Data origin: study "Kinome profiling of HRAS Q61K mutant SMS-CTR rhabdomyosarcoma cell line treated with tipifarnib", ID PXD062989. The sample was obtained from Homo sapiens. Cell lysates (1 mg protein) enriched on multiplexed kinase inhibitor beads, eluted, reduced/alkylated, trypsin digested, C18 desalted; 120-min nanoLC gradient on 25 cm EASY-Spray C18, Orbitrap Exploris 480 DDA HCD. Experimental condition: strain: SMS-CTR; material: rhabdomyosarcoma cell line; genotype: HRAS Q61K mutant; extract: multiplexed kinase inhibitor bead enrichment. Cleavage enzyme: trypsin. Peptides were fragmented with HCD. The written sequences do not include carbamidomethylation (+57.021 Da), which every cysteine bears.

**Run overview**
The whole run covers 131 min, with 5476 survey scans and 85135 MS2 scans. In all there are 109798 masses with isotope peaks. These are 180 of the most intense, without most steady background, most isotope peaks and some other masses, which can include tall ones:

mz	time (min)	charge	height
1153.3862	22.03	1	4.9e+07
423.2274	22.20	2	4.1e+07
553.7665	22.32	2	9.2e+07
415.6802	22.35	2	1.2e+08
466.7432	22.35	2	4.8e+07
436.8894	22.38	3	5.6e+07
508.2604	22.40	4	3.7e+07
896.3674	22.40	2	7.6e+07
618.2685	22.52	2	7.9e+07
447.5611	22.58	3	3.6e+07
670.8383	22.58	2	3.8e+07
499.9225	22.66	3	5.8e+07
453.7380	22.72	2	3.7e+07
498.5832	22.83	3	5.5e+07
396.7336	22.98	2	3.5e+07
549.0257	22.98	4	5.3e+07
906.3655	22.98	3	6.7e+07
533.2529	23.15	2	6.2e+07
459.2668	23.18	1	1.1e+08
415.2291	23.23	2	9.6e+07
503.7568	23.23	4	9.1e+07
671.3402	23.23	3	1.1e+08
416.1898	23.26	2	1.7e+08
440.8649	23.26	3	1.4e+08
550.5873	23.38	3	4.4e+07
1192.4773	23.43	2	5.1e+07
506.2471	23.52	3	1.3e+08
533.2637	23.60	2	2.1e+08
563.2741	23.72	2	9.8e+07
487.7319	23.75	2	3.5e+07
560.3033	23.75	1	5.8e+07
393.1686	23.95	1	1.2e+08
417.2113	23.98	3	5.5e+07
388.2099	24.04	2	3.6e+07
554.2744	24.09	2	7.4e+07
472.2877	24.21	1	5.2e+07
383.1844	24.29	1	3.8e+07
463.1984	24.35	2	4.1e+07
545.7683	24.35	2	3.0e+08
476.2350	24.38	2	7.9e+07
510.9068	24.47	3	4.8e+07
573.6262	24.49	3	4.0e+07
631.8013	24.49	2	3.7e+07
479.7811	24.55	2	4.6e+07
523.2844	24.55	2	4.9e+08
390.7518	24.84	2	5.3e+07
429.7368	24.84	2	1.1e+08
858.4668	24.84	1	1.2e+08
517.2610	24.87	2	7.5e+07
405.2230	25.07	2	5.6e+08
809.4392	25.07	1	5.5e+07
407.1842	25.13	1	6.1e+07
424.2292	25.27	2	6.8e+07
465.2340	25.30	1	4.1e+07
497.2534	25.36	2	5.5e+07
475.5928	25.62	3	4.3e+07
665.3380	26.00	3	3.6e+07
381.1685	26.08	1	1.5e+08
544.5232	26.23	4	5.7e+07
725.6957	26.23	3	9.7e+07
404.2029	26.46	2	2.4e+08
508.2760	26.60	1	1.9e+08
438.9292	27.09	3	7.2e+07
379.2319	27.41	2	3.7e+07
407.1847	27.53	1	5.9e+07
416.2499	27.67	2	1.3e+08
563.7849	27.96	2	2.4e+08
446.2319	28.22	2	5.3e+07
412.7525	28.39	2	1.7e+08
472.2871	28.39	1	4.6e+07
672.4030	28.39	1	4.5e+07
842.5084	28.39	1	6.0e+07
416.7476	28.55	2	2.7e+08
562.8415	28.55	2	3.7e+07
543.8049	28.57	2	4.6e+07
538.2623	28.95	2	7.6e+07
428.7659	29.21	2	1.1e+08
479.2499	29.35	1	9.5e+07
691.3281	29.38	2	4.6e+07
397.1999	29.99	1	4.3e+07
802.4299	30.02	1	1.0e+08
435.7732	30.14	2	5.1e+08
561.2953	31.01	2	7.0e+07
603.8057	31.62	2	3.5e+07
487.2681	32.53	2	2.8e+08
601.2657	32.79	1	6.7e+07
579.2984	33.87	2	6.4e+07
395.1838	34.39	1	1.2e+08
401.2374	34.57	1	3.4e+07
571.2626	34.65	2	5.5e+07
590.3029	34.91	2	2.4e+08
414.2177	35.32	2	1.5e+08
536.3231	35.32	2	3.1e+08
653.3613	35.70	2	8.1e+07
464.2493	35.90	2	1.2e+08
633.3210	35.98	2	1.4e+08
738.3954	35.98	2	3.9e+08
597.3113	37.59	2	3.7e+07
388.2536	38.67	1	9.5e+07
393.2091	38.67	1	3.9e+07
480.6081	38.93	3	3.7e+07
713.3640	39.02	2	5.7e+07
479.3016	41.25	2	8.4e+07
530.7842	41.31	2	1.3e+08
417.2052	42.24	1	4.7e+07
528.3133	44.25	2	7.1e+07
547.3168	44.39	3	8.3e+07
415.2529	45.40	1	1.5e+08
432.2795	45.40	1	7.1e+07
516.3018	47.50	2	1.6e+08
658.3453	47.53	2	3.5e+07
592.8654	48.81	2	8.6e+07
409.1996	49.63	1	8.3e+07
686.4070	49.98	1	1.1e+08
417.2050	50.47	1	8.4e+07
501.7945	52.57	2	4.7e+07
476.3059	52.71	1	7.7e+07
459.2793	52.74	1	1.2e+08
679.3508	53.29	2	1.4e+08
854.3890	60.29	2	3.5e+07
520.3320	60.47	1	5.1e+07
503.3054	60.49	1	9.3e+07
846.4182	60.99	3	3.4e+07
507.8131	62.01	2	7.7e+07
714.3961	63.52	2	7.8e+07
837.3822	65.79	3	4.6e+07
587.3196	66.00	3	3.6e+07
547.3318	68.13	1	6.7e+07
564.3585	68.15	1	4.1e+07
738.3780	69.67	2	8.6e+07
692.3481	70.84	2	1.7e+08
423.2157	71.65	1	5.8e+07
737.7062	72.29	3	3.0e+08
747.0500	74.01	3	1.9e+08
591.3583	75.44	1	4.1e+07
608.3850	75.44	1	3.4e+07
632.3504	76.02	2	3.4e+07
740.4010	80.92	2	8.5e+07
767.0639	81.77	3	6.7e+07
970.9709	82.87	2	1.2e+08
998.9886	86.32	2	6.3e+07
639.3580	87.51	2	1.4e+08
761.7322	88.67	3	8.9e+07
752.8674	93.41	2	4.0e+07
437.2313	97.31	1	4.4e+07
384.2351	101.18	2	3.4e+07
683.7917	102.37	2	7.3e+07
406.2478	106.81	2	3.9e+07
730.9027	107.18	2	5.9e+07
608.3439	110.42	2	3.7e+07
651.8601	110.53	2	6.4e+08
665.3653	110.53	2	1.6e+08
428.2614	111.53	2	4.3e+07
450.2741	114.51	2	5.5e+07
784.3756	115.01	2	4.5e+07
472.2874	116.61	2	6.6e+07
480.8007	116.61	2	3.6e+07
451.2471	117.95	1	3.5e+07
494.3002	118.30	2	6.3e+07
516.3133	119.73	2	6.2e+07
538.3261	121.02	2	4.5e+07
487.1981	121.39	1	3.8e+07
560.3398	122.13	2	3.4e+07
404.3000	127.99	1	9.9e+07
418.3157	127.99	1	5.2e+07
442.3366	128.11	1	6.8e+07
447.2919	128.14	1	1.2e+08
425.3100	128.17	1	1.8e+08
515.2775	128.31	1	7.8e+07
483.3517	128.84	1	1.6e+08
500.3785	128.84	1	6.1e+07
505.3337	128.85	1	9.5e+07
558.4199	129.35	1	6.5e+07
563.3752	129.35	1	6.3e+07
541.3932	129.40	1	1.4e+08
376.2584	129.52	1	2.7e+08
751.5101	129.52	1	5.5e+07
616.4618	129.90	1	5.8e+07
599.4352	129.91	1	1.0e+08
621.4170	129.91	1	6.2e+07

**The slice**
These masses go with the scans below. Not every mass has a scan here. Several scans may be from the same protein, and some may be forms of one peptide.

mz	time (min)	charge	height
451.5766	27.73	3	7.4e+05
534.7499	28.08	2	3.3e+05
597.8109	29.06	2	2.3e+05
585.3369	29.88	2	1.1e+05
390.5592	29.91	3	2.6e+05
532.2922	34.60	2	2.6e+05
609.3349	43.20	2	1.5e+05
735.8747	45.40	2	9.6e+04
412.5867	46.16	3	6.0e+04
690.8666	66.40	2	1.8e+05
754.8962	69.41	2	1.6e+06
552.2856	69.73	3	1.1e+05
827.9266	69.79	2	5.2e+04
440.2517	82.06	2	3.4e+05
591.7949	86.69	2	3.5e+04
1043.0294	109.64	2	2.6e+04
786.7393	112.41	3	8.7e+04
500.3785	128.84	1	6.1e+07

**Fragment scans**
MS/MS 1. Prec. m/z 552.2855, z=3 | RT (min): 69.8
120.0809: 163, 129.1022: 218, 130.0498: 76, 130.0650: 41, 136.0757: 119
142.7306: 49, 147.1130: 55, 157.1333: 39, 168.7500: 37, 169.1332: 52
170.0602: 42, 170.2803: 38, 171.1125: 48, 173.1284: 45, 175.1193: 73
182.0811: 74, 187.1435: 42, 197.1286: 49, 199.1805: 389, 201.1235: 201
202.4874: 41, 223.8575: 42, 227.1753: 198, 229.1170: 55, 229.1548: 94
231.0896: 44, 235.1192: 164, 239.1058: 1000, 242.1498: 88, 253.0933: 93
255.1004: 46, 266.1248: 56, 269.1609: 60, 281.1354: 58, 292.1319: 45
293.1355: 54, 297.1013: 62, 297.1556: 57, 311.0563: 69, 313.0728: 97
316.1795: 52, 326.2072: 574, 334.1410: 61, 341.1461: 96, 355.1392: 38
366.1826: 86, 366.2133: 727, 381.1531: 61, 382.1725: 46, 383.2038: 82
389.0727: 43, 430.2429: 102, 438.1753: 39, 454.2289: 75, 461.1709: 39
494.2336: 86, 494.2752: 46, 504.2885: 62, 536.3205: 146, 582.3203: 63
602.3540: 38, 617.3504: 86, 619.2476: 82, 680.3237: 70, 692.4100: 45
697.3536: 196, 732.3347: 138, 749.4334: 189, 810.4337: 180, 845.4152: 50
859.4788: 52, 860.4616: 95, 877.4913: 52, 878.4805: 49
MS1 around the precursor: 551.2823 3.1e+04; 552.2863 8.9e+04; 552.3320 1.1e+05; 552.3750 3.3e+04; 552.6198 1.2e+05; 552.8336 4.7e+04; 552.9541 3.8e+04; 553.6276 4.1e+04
Matched peaks: y1 +Y (182.0811); y2 +G (239.1058); y5 +DHQ (619.2476); y6 +I (732.3347); y7 +L (845.4152); b2 +DL (229.1170); b6 (697.3536); b7 +L (810.4337); b6-NH3 (680.3237); a2 (201.1235); internal-PEN (341.1461); internal-DHQ (381.1531); internal-DHQG (438.1753); internal-PENL (454.2289); internal-IDHQ (494.2336); immonium Y (136.0757)
Suggested sequence: DLKPENLLIDHQGY
Reliability: confident, 99%
Runners-up: none
Protein: cAMP-dependent protein kinase catalytic subunit beta (PRKACB, P22694)

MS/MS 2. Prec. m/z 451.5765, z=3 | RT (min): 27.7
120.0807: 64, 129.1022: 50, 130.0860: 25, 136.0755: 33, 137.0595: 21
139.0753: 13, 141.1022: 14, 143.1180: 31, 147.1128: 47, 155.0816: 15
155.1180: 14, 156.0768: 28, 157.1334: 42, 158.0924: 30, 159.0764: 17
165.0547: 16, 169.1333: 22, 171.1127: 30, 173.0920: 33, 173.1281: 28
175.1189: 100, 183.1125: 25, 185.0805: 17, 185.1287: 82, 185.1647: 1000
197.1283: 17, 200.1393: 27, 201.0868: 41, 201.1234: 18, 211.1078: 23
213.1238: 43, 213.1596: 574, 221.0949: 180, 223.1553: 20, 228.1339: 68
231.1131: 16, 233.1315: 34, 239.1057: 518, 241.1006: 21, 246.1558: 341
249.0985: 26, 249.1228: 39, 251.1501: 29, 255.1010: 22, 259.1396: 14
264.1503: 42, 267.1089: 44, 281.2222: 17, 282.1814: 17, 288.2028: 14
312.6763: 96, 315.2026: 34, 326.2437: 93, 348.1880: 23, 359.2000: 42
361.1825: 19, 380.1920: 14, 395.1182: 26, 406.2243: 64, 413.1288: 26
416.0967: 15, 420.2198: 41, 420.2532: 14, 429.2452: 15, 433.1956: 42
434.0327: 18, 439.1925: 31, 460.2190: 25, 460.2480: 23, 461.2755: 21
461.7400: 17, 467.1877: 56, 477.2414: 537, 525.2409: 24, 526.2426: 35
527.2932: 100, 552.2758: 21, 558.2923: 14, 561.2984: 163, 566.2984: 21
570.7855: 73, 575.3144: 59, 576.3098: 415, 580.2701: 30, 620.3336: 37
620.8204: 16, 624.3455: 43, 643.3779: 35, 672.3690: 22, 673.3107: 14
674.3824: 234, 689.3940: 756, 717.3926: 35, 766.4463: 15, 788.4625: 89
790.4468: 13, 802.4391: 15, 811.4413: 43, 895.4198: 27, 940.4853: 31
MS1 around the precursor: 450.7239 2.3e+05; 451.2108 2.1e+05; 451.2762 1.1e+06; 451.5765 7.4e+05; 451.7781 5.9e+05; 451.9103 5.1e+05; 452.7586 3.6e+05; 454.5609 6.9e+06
Matched peaks: y1 +R (175.1189); y2 +A (246.1558); y3 +D (361.1825); y4 +V (460.2480); y5 +T (561.2984); y6 +L (674.3824); y7 +H (811.4413); y7++ (406.2243); y8 +E (940.4853); y10++ +AE (570.7855); b2 +LV (213.1596); y1-NH3 (158.0924); y8-H2O++ (461.7400); a2 (185.1647); internal-EHL (380.1920); internal-AEEH (467.1877)
Suggested sequence: LVAEEHLTVDAR
Reliability: confident, 99%
Runners-up: none
Protein: ADP-sugar pyrophosphatase (NUDT5, Q9UKK9)

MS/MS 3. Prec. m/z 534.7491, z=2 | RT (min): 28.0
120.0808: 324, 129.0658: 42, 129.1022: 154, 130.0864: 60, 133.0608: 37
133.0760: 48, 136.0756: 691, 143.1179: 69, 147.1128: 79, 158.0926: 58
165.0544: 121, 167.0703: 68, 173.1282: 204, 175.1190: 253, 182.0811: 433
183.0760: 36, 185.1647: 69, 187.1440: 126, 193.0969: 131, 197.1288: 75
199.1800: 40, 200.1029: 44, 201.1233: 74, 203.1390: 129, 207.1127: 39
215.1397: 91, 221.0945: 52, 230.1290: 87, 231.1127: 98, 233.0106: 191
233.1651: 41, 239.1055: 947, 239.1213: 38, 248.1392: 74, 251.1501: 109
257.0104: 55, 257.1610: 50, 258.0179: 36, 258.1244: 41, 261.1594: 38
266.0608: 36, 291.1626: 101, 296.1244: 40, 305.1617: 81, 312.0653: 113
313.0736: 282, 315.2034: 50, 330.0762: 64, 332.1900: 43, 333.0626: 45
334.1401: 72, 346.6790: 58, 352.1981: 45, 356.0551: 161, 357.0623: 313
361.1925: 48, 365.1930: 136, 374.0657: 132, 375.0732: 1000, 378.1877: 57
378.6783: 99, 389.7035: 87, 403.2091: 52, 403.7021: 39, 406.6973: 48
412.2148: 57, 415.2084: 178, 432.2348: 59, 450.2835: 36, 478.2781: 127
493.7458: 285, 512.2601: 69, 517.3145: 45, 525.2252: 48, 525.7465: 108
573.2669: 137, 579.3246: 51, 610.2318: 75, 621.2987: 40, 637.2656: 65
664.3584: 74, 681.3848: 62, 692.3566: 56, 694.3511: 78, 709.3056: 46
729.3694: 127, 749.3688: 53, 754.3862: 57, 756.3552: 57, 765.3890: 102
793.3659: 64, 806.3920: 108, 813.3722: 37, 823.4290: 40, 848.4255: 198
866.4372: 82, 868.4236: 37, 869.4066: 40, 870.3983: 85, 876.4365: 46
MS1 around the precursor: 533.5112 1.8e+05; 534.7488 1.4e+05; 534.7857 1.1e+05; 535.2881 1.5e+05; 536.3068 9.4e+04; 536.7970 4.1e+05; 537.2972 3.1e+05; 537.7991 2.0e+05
Matched peaks: y1 +Y (182.0811); y2 +G (239.1055); y3 +G (296.1244); y6 +PPM[+15.9949] (637.2656); y7 +R (793.3659); b3 +QFR (432.2348); y6-CH4SO (573.2669); y7-CH4SO (729.3694); y8-CH4SO (876.4365); b2-H2O (258.1244); b3-NH3 (415.2084); b4-NH3 (512.2601); b5-NH3++ (305.1617); b6-NH3 (756.3552); b6-H2O++ (378.1877); b6-NH3++ (378.6783); b7-NH3 (813.3722); b7-H2O++ (406.6973); b8-H2O (869.4066); b8-NH3 (870.3983); a2 (248.1392); prec-H2O++ (525.7465); immonium F (120.0808); immonium Y (136.0756)
Suggested sequence: QFRPPM[+15.9949]GGY
Reliability: confident, 99%
Runners-up: none
Protein: ADP-sugar pyrophosphatase (NUDT5, Q9UKK9)

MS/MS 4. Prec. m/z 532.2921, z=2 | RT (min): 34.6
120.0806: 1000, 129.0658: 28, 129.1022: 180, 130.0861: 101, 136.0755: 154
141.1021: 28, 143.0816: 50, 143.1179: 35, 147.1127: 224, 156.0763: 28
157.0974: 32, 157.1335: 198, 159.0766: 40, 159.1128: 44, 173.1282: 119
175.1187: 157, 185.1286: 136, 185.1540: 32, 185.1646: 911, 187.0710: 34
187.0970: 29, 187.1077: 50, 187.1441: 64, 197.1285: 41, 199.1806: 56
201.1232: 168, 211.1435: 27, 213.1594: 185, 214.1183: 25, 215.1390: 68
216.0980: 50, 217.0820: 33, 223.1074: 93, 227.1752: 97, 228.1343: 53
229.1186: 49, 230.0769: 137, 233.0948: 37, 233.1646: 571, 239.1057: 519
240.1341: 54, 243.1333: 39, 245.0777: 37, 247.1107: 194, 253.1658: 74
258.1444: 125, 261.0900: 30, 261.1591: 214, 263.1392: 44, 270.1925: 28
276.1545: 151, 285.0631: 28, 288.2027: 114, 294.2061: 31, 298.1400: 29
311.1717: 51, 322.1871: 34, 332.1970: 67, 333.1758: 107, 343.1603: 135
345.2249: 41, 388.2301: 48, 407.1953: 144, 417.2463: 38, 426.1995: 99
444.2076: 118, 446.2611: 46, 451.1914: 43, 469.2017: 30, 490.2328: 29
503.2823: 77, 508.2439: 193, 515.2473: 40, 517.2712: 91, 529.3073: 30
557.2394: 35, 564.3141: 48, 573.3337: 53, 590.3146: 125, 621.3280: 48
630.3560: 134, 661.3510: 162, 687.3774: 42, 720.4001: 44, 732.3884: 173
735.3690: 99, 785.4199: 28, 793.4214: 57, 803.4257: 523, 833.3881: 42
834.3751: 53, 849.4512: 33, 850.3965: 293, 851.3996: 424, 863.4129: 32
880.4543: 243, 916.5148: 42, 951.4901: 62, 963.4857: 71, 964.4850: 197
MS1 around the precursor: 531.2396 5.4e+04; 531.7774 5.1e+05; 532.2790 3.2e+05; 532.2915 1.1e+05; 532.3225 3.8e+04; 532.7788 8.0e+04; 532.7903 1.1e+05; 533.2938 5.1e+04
Matched peaks: y1 +K (147.1127); y2 +E (276.1545); y3 +G (333.1758); y4 +L (446.2611); y5 +G (503.2823); y6 +S (590.3146); y7 +A (661.3510); y8 +A (732.3884); y9 +A (803.4257); y10 +L (916.5148); b2 +FL (261.1591); b3 +A (332.1970); y1-H2O (129.1022); y1-NH3 (130.0861); y2-H2O (258.1444); y9-H2O (785.4199); a2 (233.1646); internal-AAA (214.1183); internal-ASG (216.0980); internal-GLG (228.1343); immonium F (120.0806)
Suggested sequence: FLAAASGLGEK
Reliability: confident, 99%
Runners-up: none
Protein: tRNA (32-2'-O)-methyltransferase regulator THADA (THADA, Q6YHU6)

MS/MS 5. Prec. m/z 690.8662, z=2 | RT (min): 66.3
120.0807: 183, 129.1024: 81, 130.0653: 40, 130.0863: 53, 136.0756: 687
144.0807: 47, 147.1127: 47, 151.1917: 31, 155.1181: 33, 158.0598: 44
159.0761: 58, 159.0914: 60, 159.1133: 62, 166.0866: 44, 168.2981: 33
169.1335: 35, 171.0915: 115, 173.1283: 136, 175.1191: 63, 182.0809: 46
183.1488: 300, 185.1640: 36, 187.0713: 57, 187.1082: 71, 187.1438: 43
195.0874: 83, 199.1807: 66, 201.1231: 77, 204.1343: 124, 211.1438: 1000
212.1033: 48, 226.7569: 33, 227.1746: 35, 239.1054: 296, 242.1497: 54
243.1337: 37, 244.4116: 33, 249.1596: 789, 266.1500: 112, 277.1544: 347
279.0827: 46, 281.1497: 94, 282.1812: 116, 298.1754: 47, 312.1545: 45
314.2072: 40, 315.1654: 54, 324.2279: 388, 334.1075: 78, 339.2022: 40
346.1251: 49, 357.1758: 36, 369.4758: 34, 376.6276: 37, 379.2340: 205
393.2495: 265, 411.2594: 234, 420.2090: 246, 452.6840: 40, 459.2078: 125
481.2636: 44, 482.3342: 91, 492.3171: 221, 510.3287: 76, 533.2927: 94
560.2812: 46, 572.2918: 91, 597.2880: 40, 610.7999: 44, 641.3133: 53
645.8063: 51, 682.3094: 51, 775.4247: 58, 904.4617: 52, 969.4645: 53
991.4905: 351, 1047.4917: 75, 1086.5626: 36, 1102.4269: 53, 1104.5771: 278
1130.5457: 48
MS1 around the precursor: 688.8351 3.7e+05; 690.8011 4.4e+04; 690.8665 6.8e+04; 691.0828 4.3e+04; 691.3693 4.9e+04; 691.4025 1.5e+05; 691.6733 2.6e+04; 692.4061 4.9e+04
Matched peaks: y1 +K (147.1127); y2 +G (204.1343); y4 +SE (420.2090); y5 +I (533.2927); y7 +EL (775.4247); y8 +E (904.4617); y9 +S (991.4905); y10 +I (1104.5771); b2 +YI (277.1544); y1-H2O (129.1024); y1-NH3 (130.0863); y2-NH3 (187.1082); y3-H2O (315.1654); y10-H2O (1086.5626); a2 (249.1596); internal-IIS (314.2072); internal-SEE (346.1251); internal-ISEE (459.2078); immonium Y (136.0756)
Suggested sequence: YIISEELISEGK
Reliability: confident, 99%
Runners-up: none
Protein: ADP-sugar pyrophosphatase (NUDT5, Q9UKK9)

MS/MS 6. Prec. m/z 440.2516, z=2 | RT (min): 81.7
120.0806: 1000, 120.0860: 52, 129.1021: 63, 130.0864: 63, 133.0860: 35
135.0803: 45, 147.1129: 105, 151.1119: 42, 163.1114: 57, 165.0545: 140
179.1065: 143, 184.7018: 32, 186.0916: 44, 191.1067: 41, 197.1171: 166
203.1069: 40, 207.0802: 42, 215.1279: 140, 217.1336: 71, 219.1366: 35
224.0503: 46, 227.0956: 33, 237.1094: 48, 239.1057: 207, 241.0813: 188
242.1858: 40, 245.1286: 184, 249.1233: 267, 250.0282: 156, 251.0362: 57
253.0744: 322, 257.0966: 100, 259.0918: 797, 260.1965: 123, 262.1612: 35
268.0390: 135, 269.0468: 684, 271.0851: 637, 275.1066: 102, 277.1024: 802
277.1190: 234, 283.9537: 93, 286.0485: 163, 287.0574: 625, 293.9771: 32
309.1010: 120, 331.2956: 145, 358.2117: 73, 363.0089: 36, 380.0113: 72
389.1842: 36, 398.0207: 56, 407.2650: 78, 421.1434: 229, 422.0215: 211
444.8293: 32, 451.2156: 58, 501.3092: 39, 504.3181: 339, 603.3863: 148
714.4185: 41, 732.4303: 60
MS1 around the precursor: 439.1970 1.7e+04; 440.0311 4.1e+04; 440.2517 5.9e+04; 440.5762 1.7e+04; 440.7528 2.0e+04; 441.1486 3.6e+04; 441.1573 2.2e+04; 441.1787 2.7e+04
Matched peaks: y1 +K (147.1129); y2 +L (260.1965); y3 +F (407.2650); y4 +P (504.3181); y5 +V (603.3863); y6 +E (732.4303); b2 +FE (277.1190); y1-H2O (129.1021); y1-NH3 (130.0864); y2-H2O (242.1858); y6-H2O (714.4185); a2 (249.1233); internal-PFL (358.2117); immonium F (120.0806)
Suggested sequence: FEVPFLK
Reliability: fairly confident, 95%
Runners-up: none
Protein: ADP-sugar pyrophosphatase (NUDT5, Q9UKK9)

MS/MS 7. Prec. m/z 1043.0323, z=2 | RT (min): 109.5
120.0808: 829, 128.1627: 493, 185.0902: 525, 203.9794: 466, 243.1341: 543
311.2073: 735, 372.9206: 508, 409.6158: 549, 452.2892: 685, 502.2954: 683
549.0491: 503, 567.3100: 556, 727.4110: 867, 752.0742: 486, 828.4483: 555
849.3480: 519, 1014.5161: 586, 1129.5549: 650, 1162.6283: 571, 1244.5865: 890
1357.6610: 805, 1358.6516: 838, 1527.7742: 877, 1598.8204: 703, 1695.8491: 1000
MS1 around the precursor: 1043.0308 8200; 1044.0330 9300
Matched peaks: y7 (727.4110); y8 +T (828.4483); y10 +GE (1014.5161); y11 +D (1129.5549); y12 +D (1244.5865); y13 +I (1357.6610); y15 +GL (1527.7742); y16 +A (1598.8204); y17 +P (1695.8491); b2 +IE (243.1341); b13 (1358.6516); internal-PAGLI (452.2892); immonium F (120.0808)
Suggested sequence: IEFPAGLIDDGETPEAAALR
Reliability: confident, 99%
Runners-up: none
Protein: ADP-sugar pyrophosphatase (NUDT5, Q9UKK9)

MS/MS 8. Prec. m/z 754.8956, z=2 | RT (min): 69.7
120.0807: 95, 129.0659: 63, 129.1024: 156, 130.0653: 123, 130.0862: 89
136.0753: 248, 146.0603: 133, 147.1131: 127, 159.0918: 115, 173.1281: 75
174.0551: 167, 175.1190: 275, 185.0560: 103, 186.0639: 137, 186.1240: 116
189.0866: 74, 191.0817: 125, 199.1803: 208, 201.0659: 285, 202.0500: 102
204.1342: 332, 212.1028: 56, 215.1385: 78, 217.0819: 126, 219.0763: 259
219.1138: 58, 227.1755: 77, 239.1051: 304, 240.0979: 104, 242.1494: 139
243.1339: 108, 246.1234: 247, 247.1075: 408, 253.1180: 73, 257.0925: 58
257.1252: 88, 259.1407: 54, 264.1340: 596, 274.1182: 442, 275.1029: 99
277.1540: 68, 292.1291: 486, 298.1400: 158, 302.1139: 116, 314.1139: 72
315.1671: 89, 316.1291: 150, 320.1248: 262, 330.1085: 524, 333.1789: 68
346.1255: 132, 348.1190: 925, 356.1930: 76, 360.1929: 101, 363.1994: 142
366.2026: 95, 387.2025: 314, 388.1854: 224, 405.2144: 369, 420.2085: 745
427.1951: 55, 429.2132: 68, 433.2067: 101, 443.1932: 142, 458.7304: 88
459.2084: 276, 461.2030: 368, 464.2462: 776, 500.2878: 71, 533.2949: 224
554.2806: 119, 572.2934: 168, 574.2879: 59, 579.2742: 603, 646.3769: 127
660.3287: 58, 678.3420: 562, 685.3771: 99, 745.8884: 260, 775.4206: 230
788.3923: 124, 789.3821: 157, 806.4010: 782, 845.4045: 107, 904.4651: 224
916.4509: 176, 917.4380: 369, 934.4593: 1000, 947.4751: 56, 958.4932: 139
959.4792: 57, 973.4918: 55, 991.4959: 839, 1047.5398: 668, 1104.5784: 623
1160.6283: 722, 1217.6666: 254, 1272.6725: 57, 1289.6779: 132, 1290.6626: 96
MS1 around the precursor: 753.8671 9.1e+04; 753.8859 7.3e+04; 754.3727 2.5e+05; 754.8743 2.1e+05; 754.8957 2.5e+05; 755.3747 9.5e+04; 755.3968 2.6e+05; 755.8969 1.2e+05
Compared with scan 5, this peptide measures about 128.06 Da heavier. Shared peaks include that scan's y1, y2, y4, y5, y7, y8, y9 and y10. Shifted by that mass: that scan's b2 to 405.2144 (b3 here).
Matched peaks: y1 +K (147.1131); y2 +G (204.1342); y3 +E (333.1789); y4 +S (420.2085); y5 +I (533.2949); y6 +L (646.3769); y7 +E (775.4206); y8 +E (904.4651); y9 +S (991.4959); y10 +I (1104.5784); y11 +I (1217.6666); b2 +QY (292.1291); b3 +I (405.2144); y1-H2O (129.1024); y1-NH3 (130.0862); y2-H2O (186.1240); y3-H2O (315.1671); y9-H2O (973.4918); b2-H2O (274.1182); b2-NH3 (275.1029); b3-H2O (387.2025); b3-NH3 (388.1854); b4-H2O (500.2878); b7-H2O (845.4045); b8-H2O (958.4932); b8-NH3 (959.4792); a2 (264.1340); prec-H2O++ (745.8884); internal-SEE (346.1255); internal-ISEE (459.2084); immonium Y (136.0753)
Suggested sequence: QYIISEELISEGK
Reliability: confident, 99%
Runners-up: none
Protein: ADP-sugar pyrophosphatase (NUDT5, Q9UKK9)

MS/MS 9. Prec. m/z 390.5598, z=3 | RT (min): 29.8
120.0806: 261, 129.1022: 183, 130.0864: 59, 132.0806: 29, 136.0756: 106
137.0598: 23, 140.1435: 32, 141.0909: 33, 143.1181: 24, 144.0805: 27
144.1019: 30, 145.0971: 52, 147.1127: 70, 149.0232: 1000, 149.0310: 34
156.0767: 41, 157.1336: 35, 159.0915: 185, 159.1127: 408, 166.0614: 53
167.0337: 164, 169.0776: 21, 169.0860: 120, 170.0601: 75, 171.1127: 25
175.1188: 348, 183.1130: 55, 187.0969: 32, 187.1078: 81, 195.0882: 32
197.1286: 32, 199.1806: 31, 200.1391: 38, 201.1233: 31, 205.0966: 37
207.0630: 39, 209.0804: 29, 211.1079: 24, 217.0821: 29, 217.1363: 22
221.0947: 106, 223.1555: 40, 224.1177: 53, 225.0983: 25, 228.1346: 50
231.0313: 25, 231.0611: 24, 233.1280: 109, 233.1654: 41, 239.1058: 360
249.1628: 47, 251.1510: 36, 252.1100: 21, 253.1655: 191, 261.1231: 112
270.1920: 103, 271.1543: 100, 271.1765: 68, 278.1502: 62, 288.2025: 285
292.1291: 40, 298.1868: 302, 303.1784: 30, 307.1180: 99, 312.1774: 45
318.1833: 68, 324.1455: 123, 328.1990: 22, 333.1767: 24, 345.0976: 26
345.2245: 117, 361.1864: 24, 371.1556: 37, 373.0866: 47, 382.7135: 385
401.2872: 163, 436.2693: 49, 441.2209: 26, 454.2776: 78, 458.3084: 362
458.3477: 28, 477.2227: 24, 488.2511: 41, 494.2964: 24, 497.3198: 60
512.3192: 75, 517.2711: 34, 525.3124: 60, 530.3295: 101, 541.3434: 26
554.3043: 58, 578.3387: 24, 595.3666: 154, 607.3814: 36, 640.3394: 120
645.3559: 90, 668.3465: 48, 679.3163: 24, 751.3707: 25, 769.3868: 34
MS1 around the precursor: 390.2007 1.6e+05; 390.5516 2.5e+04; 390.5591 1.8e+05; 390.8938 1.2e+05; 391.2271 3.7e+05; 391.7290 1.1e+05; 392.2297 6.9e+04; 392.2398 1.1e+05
Matched peaks: y1 +R (175.1188); y2 +L (288.2025); y3 +L (401.2872); y4 +E (530.3295); y5 +D (645.3559); b2 +LR (270.1920); b4 +PS (454.2776); b5 +A (525.3124); b6 +D (640.3394); b7 +E (769.3868); y2-NH3 (271.1765); y4-H2O (512.3192); b2-NH3 (253.1655); b4-H2O (436.2693); b7-H2O (751.3707); a5 (497.3198)
Suggested sequence: LRPSADELLR
Reliability: confident, 99%
Runners-up: none
Protein: Mitogen-activated protein kinase kinase kinase 2 (MAP3K2, Q9Y2U5)

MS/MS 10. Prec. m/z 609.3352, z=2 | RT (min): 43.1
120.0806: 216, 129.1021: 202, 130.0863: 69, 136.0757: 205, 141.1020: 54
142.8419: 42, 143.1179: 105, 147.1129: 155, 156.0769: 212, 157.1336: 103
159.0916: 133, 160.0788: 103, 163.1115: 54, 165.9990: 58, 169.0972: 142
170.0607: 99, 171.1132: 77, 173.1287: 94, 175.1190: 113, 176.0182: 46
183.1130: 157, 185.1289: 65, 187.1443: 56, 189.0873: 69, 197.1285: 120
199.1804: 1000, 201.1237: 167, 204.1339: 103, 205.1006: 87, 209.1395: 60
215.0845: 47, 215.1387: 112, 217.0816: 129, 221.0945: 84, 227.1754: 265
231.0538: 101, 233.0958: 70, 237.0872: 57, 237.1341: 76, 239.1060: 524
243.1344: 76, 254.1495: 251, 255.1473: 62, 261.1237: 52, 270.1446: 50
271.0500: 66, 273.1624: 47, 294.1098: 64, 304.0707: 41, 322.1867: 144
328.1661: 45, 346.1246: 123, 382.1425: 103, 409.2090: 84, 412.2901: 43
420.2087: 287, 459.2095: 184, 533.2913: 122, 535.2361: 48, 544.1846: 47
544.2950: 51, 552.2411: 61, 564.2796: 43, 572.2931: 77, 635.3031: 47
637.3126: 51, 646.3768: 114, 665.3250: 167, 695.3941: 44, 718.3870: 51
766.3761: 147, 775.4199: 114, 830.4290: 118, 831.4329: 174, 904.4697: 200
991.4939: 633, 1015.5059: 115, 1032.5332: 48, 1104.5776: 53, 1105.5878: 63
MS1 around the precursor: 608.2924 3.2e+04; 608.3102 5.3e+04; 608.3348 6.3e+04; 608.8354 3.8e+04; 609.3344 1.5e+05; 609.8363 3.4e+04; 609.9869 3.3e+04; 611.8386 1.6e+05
Relative to scan 5, the neutral mass is about 163.06 Da lighter. Recurring here: that scan's y1, y2, y4, y5, y7, y8, y9 and y10.
Matched peaks: y1 +K (147.1129); y2 +G (204.1339); y4 +SE (420.2087); y5 +I (533.2913); y6 +L (646.3768); y7 +E (775.4199); y8 +E (904.4697); y9 +S (991.4939); y10 +I (1104.5776); b2 +II (227.1754); b5 +SEE (572.2931); y1-H2O (129.1021); y1-NH3 (130.0863); a2 (199.1804); a5 (544.2950); internal-SEE (346.1246); internal-ISEE (459.2095); y10 isotope (1105.5878)
Suggested sequence: IISEELISEGK
Reliability: confident, 99%
Runners-up: none
Protein: ADP-sugar pyrophosphatase (NUDT5, Q9UKK9)

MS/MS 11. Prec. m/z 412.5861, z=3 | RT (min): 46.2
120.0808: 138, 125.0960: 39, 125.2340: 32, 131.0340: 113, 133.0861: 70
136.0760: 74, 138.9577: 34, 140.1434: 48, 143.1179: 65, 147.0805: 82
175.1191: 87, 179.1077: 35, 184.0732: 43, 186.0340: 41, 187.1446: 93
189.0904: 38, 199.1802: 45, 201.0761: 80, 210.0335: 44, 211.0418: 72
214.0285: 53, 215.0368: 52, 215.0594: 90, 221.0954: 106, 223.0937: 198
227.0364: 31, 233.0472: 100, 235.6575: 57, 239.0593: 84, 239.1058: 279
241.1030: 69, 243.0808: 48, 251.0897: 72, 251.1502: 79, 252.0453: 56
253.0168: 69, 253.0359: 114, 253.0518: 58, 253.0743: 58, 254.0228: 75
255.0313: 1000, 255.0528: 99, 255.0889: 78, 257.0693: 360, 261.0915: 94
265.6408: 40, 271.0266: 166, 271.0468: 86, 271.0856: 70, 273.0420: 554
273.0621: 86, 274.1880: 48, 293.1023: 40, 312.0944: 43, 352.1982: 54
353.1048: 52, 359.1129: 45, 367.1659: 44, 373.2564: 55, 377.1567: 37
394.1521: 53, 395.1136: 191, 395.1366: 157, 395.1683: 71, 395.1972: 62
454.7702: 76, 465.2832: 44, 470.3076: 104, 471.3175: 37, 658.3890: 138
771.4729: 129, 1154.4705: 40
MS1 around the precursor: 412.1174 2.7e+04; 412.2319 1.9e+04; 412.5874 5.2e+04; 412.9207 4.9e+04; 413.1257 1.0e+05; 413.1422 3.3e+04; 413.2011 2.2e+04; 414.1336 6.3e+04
Matched peaks: y1 +R (175.1191); y2 +V (274.1880); y3 +V (373.2564); y4 +P (470.3076); y4++ (235.6575); y6 +TS (658.3890); y7 +L (771.4729); y8++ +H (454.7702); b4 (465.2832); a2 (187.1446)
Suggested sequence: LTIHLTSPVVR
Reliability: fairly confident, 90%
Runners-up: none
Protein: Interleukin enhancer-binding factor 3 (ILF3, Q12906)

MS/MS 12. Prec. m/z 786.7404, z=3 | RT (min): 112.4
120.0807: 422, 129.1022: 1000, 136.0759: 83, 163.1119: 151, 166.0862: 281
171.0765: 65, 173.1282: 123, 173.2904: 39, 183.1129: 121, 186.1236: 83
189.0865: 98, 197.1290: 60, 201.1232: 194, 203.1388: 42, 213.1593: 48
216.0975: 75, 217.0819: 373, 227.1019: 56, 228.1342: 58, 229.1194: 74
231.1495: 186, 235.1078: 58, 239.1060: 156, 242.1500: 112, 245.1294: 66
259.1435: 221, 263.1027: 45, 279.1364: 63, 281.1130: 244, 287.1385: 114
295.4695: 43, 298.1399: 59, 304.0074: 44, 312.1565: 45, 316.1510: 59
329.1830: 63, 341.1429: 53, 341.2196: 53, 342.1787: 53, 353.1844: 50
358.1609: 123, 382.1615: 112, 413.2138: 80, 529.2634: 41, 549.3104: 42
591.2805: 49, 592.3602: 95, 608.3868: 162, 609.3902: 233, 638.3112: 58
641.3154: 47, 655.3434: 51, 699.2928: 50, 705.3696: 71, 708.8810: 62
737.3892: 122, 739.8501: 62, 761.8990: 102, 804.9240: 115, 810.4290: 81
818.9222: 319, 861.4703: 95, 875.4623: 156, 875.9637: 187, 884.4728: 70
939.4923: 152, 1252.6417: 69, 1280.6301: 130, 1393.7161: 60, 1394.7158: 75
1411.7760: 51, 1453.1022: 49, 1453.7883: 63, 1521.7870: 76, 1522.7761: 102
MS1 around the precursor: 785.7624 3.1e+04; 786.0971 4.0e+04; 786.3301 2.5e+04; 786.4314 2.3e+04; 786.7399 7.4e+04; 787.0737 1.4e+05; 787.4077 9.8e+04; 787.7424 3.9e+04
Matched peaks: y1 +F (166.0862); y2 +D (281.1130); y3 +T (382.1615); b2 +DL (229.1194); b7 (810.4290); b12++ (708.8810); b13++ +G (737.3892); b14++ +Y (818.9222); b15++ +I (875.4623); b16++ +Q (939.4923); y2-H2O (263.1027); y5-H2O (591.2805); a2 (201.1232); internal-VTD-H2O (298.1399); internal-VTD (316.1510); internal-QVT (329.1830); internal-PEN (341.1429); internal-NLL (341.2196); immonium F (120.0807); immonium Y (136.0759); b15++ isotope (875.9637)
Suggested sequence: DLKPENLLIDHQGYIQVTDF
Reliability: confident, 99%
Runners-up: none
Protein: cAMP-dependent protein kinase catalytic subunit beta (PRKACB, P22694)

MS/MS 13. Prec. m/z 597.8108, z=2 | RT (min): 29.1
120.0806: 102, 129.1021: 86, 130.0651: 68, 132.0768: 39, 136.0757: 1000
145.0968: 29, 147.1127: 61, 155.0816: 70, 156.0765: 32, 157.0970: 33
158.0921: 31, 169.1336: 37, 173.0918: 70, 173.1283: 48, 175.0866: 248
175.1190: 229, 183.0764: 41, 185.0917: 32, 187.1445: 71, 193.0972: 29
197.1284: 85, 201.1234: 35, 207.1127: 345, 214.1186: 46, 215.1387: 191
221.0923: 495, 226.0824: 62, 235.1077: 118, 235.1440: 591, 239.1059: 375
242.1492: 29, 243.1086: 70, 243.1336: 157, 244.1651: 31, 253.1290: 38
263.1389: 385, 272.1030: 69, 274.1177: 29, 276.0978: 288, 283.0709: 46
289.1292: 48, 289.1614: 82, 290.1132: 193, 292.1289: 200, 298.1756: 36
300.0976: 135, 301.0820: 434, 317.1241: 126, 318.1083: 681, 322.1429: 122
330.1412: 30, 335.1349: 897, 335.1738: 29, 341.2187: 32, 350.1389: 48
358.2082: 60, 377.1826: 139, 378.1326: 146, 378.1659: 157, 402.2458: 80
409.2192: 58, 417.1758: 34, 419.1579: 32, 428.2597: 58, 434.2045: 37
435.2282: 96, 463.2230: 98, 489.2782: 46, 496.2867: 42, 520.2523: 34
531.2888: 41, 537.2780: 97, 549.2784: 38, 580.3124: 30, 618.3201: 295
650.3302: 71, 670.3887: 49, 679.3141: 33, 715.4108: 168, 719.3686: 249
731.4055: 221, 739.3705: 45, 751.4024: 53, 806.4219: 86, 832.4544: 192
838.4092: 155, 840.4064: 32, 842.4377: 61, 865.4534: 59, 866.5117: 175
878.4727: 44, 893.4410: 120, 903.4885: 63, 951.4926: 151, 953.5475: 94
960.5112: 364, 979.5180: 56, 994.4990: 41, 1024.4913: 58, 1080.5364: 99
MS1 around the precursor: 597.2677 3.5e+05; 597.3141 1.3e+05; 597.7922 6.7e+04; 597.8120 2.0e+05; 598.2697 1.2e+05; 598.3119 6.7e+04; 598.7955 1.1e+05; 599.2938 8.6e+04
Matched peaks: y1 +R (175.1190); y4 +NVT (489.2782); y5 +E (618.3201); y6 +T (719.3686); y7 +L (832.4544); y8 +A (903.4885); y9 +G (960.5112); b2 +AY (235.1077); b3 +G (292.1289); y1-NH3 (158.0921); y3-NH3 (358.2082); b3-H2O (274.1177); a2 (207.1127); internal-GAL (242.1492); immonium Y (136.0757)
Suggested sequence: AYGALTENVTR
Reliability: confident, 99%
Runners-up: none
Protein: Mitogen-activated protein kinase kinase kinase 2 (MAP3K2, Q9Y2U5)
Another precursor seems to contribute: NQSPVLEPVGR, charge 2, m/z 598.33; its peaks: b2 (243.1086); b3 (330.1412); y4 (428.2597); y6 (670.3887); y8 (866.5117); y9 (953.5475)

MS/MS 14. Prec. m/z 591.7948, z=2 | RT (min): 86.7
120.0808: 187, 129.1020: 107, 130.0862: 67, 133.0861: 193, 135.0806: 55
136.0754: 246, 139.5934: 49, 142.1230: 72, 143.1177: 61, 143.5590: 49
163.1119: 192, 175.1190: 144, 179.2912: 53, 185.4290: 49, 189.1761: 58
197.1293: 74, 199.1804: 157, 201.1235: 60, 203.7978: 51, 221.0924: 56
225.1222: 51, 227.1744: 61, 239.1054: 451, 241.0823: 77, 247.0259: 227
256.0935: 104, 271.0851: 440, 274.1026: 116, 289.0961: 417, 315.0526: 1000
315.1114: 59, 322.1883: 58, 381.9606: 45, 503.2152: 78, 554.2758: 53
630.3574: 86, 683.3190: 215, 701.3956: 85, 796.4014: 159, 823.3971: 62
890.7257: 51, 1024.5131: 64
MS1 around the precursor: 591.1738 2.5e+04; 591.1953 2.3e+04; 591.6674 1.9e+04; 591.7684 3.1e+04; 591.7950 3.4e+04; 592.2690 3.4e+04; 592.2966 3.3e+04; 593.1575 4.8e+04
Matched peaks: y1 +R (175.1190); y2 +F (322.1883); y4 +TM (554.2758); y5 +E (683.3190); y6 +L (796.4014); y8 +DL (1024.5131); b3 +ASD (274.1026); b3-H2O (256.0935); immonium F (120.0808)
Suggested sequence: ASDLLETMFR
Reliability: confident, 99%
Runners-up: none
Protein: tRNA (32-2'-O)-methyltransferase regulator THADA (THADA, Q6YHU6)

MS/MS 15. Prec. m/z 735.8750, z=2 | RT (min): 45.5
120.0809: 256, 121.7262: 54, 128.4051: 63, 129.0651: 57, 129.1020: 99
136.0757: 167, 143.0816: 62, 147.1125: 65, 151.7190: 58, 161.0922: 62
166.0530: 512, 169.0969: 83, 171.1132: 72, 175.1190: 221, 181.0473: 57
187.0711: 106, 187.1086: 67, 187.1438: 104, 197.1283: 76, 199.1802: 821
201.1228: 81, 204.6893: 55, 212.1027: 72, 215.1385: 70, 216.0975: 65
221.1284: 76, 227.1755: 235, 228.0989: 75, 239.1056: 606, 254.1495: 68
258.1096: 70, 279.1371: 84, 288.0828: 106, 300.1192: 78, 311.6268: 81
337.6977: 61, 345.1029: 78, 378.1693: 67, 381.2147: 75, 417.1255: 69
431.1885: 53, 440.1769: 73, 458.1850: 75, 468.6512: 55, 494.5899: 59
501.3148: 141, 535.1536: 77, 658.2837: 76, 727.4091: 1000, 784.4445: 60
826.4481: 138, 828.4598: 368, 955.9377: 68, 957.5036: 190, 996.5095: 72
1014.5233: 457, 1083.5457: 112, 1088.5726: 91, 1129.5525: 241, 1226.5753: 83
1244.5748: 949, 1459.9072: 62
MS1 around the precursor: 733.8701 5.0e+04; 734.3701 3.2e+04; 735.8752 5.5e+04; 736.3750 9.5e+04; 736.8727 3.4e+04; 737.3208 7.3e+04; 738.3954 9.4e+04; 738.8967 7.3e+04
Against scan 7, the neutral mass is about 614.31 Da lighter. Shared peaks include that scan's y7, y8, y10, y11 and y12.
Matched peaks: y1 +R (175.1190); y5 (501.3148); y7 +PE (727.4091); y8 +T (828.4598); y9 +E (957.5036); y10 +G (1014.5233); y11 +D (1129.5525); y12 +D (1244.5748); b2 +LI (227.1755); y10-H2O (996.5095); y12-H2O (1226.5753); a2 (199.1802); internal-AA (143.0816); internal-GE (187.0711); internal-DDG (288.0828); internal-DDGE (417.1255)
Suggested sequence: LIDDGETPEAAALR
Reliability: confident, 99%
Runners-up: none
Protein: ADP-sugar pyrophosphatase (NUDT5, Q9UKK9)

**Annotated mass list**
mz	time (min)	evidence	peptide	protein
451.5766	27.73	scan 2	LVAEEHLTVDAR	NUDT5
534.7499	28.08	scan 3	QFRPPM[+15.9949]GGY	NUDT5
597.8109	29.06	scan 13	AYGALTENVTR	MAP3K2
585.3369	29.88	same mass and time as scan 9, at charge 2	LRPSADELLR	MAP3K2
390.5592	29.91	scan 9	LRPSADELLR	MAP3K2
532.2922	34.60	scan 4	FLAAASGLGEK	THADA
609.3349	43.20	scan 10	IISEELISEGK	NUDT5
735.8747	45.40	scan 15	LIDDGETPEAAALR	NUDT5
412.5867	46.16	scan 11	LTIHLTSPVVR	ILF3
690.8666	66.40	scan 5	YIISEELISEGK	NUDT5
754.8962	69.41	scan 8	QYIISEELISEGK	NUDT5
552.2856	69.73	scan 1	DLKPENLLIDHQGY	PRKACB
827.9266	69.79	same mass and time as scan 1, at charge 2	DLKPENLLIDHQGY	PRKACB
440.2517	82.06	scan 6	FEVPFLK	NUDT5
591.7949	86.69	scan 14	ASDLLETMFR	THADA
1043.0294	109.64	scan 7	IEFPAGLIDDGETPEAAALR	NUDT5
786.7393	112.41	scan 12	DLKPENLLIDHQGYIQVTDF	PRKACB
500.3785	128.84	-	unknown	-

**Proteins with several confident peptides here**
- Scans 1 and 12: 2 peptides of cAMP-dependent protein kinase catalytic subunit beta (PRKACB, P22694). These scans cover residues 167-186 of its 351 residues.
- Scans 2, 3, 5, 6, 7, 8, 10 and 15: 8 peptides of ADP-sugar pyrophosphatase (NUDT5, Q9UKK9). These scans cover residues 15-27, 82-90, 92-111, 185-196 and 212-218 of its 219 residues.
- Scans 4 and 14: 2 peptides of tRNA (32-2'-O)-methyltransferase regulator THADA (THADA, Q6YHU6). These scans cover residues 494-503 and 1568-1578 of its 1953 residues.
- Scans 9 and 13: 2 peptides of Mitogen-activated protein kinase kinase kinase 2 (MAP3K2, Q9Y2U5). These scans cover residues 451-461 and 603-612 of its 619 residues.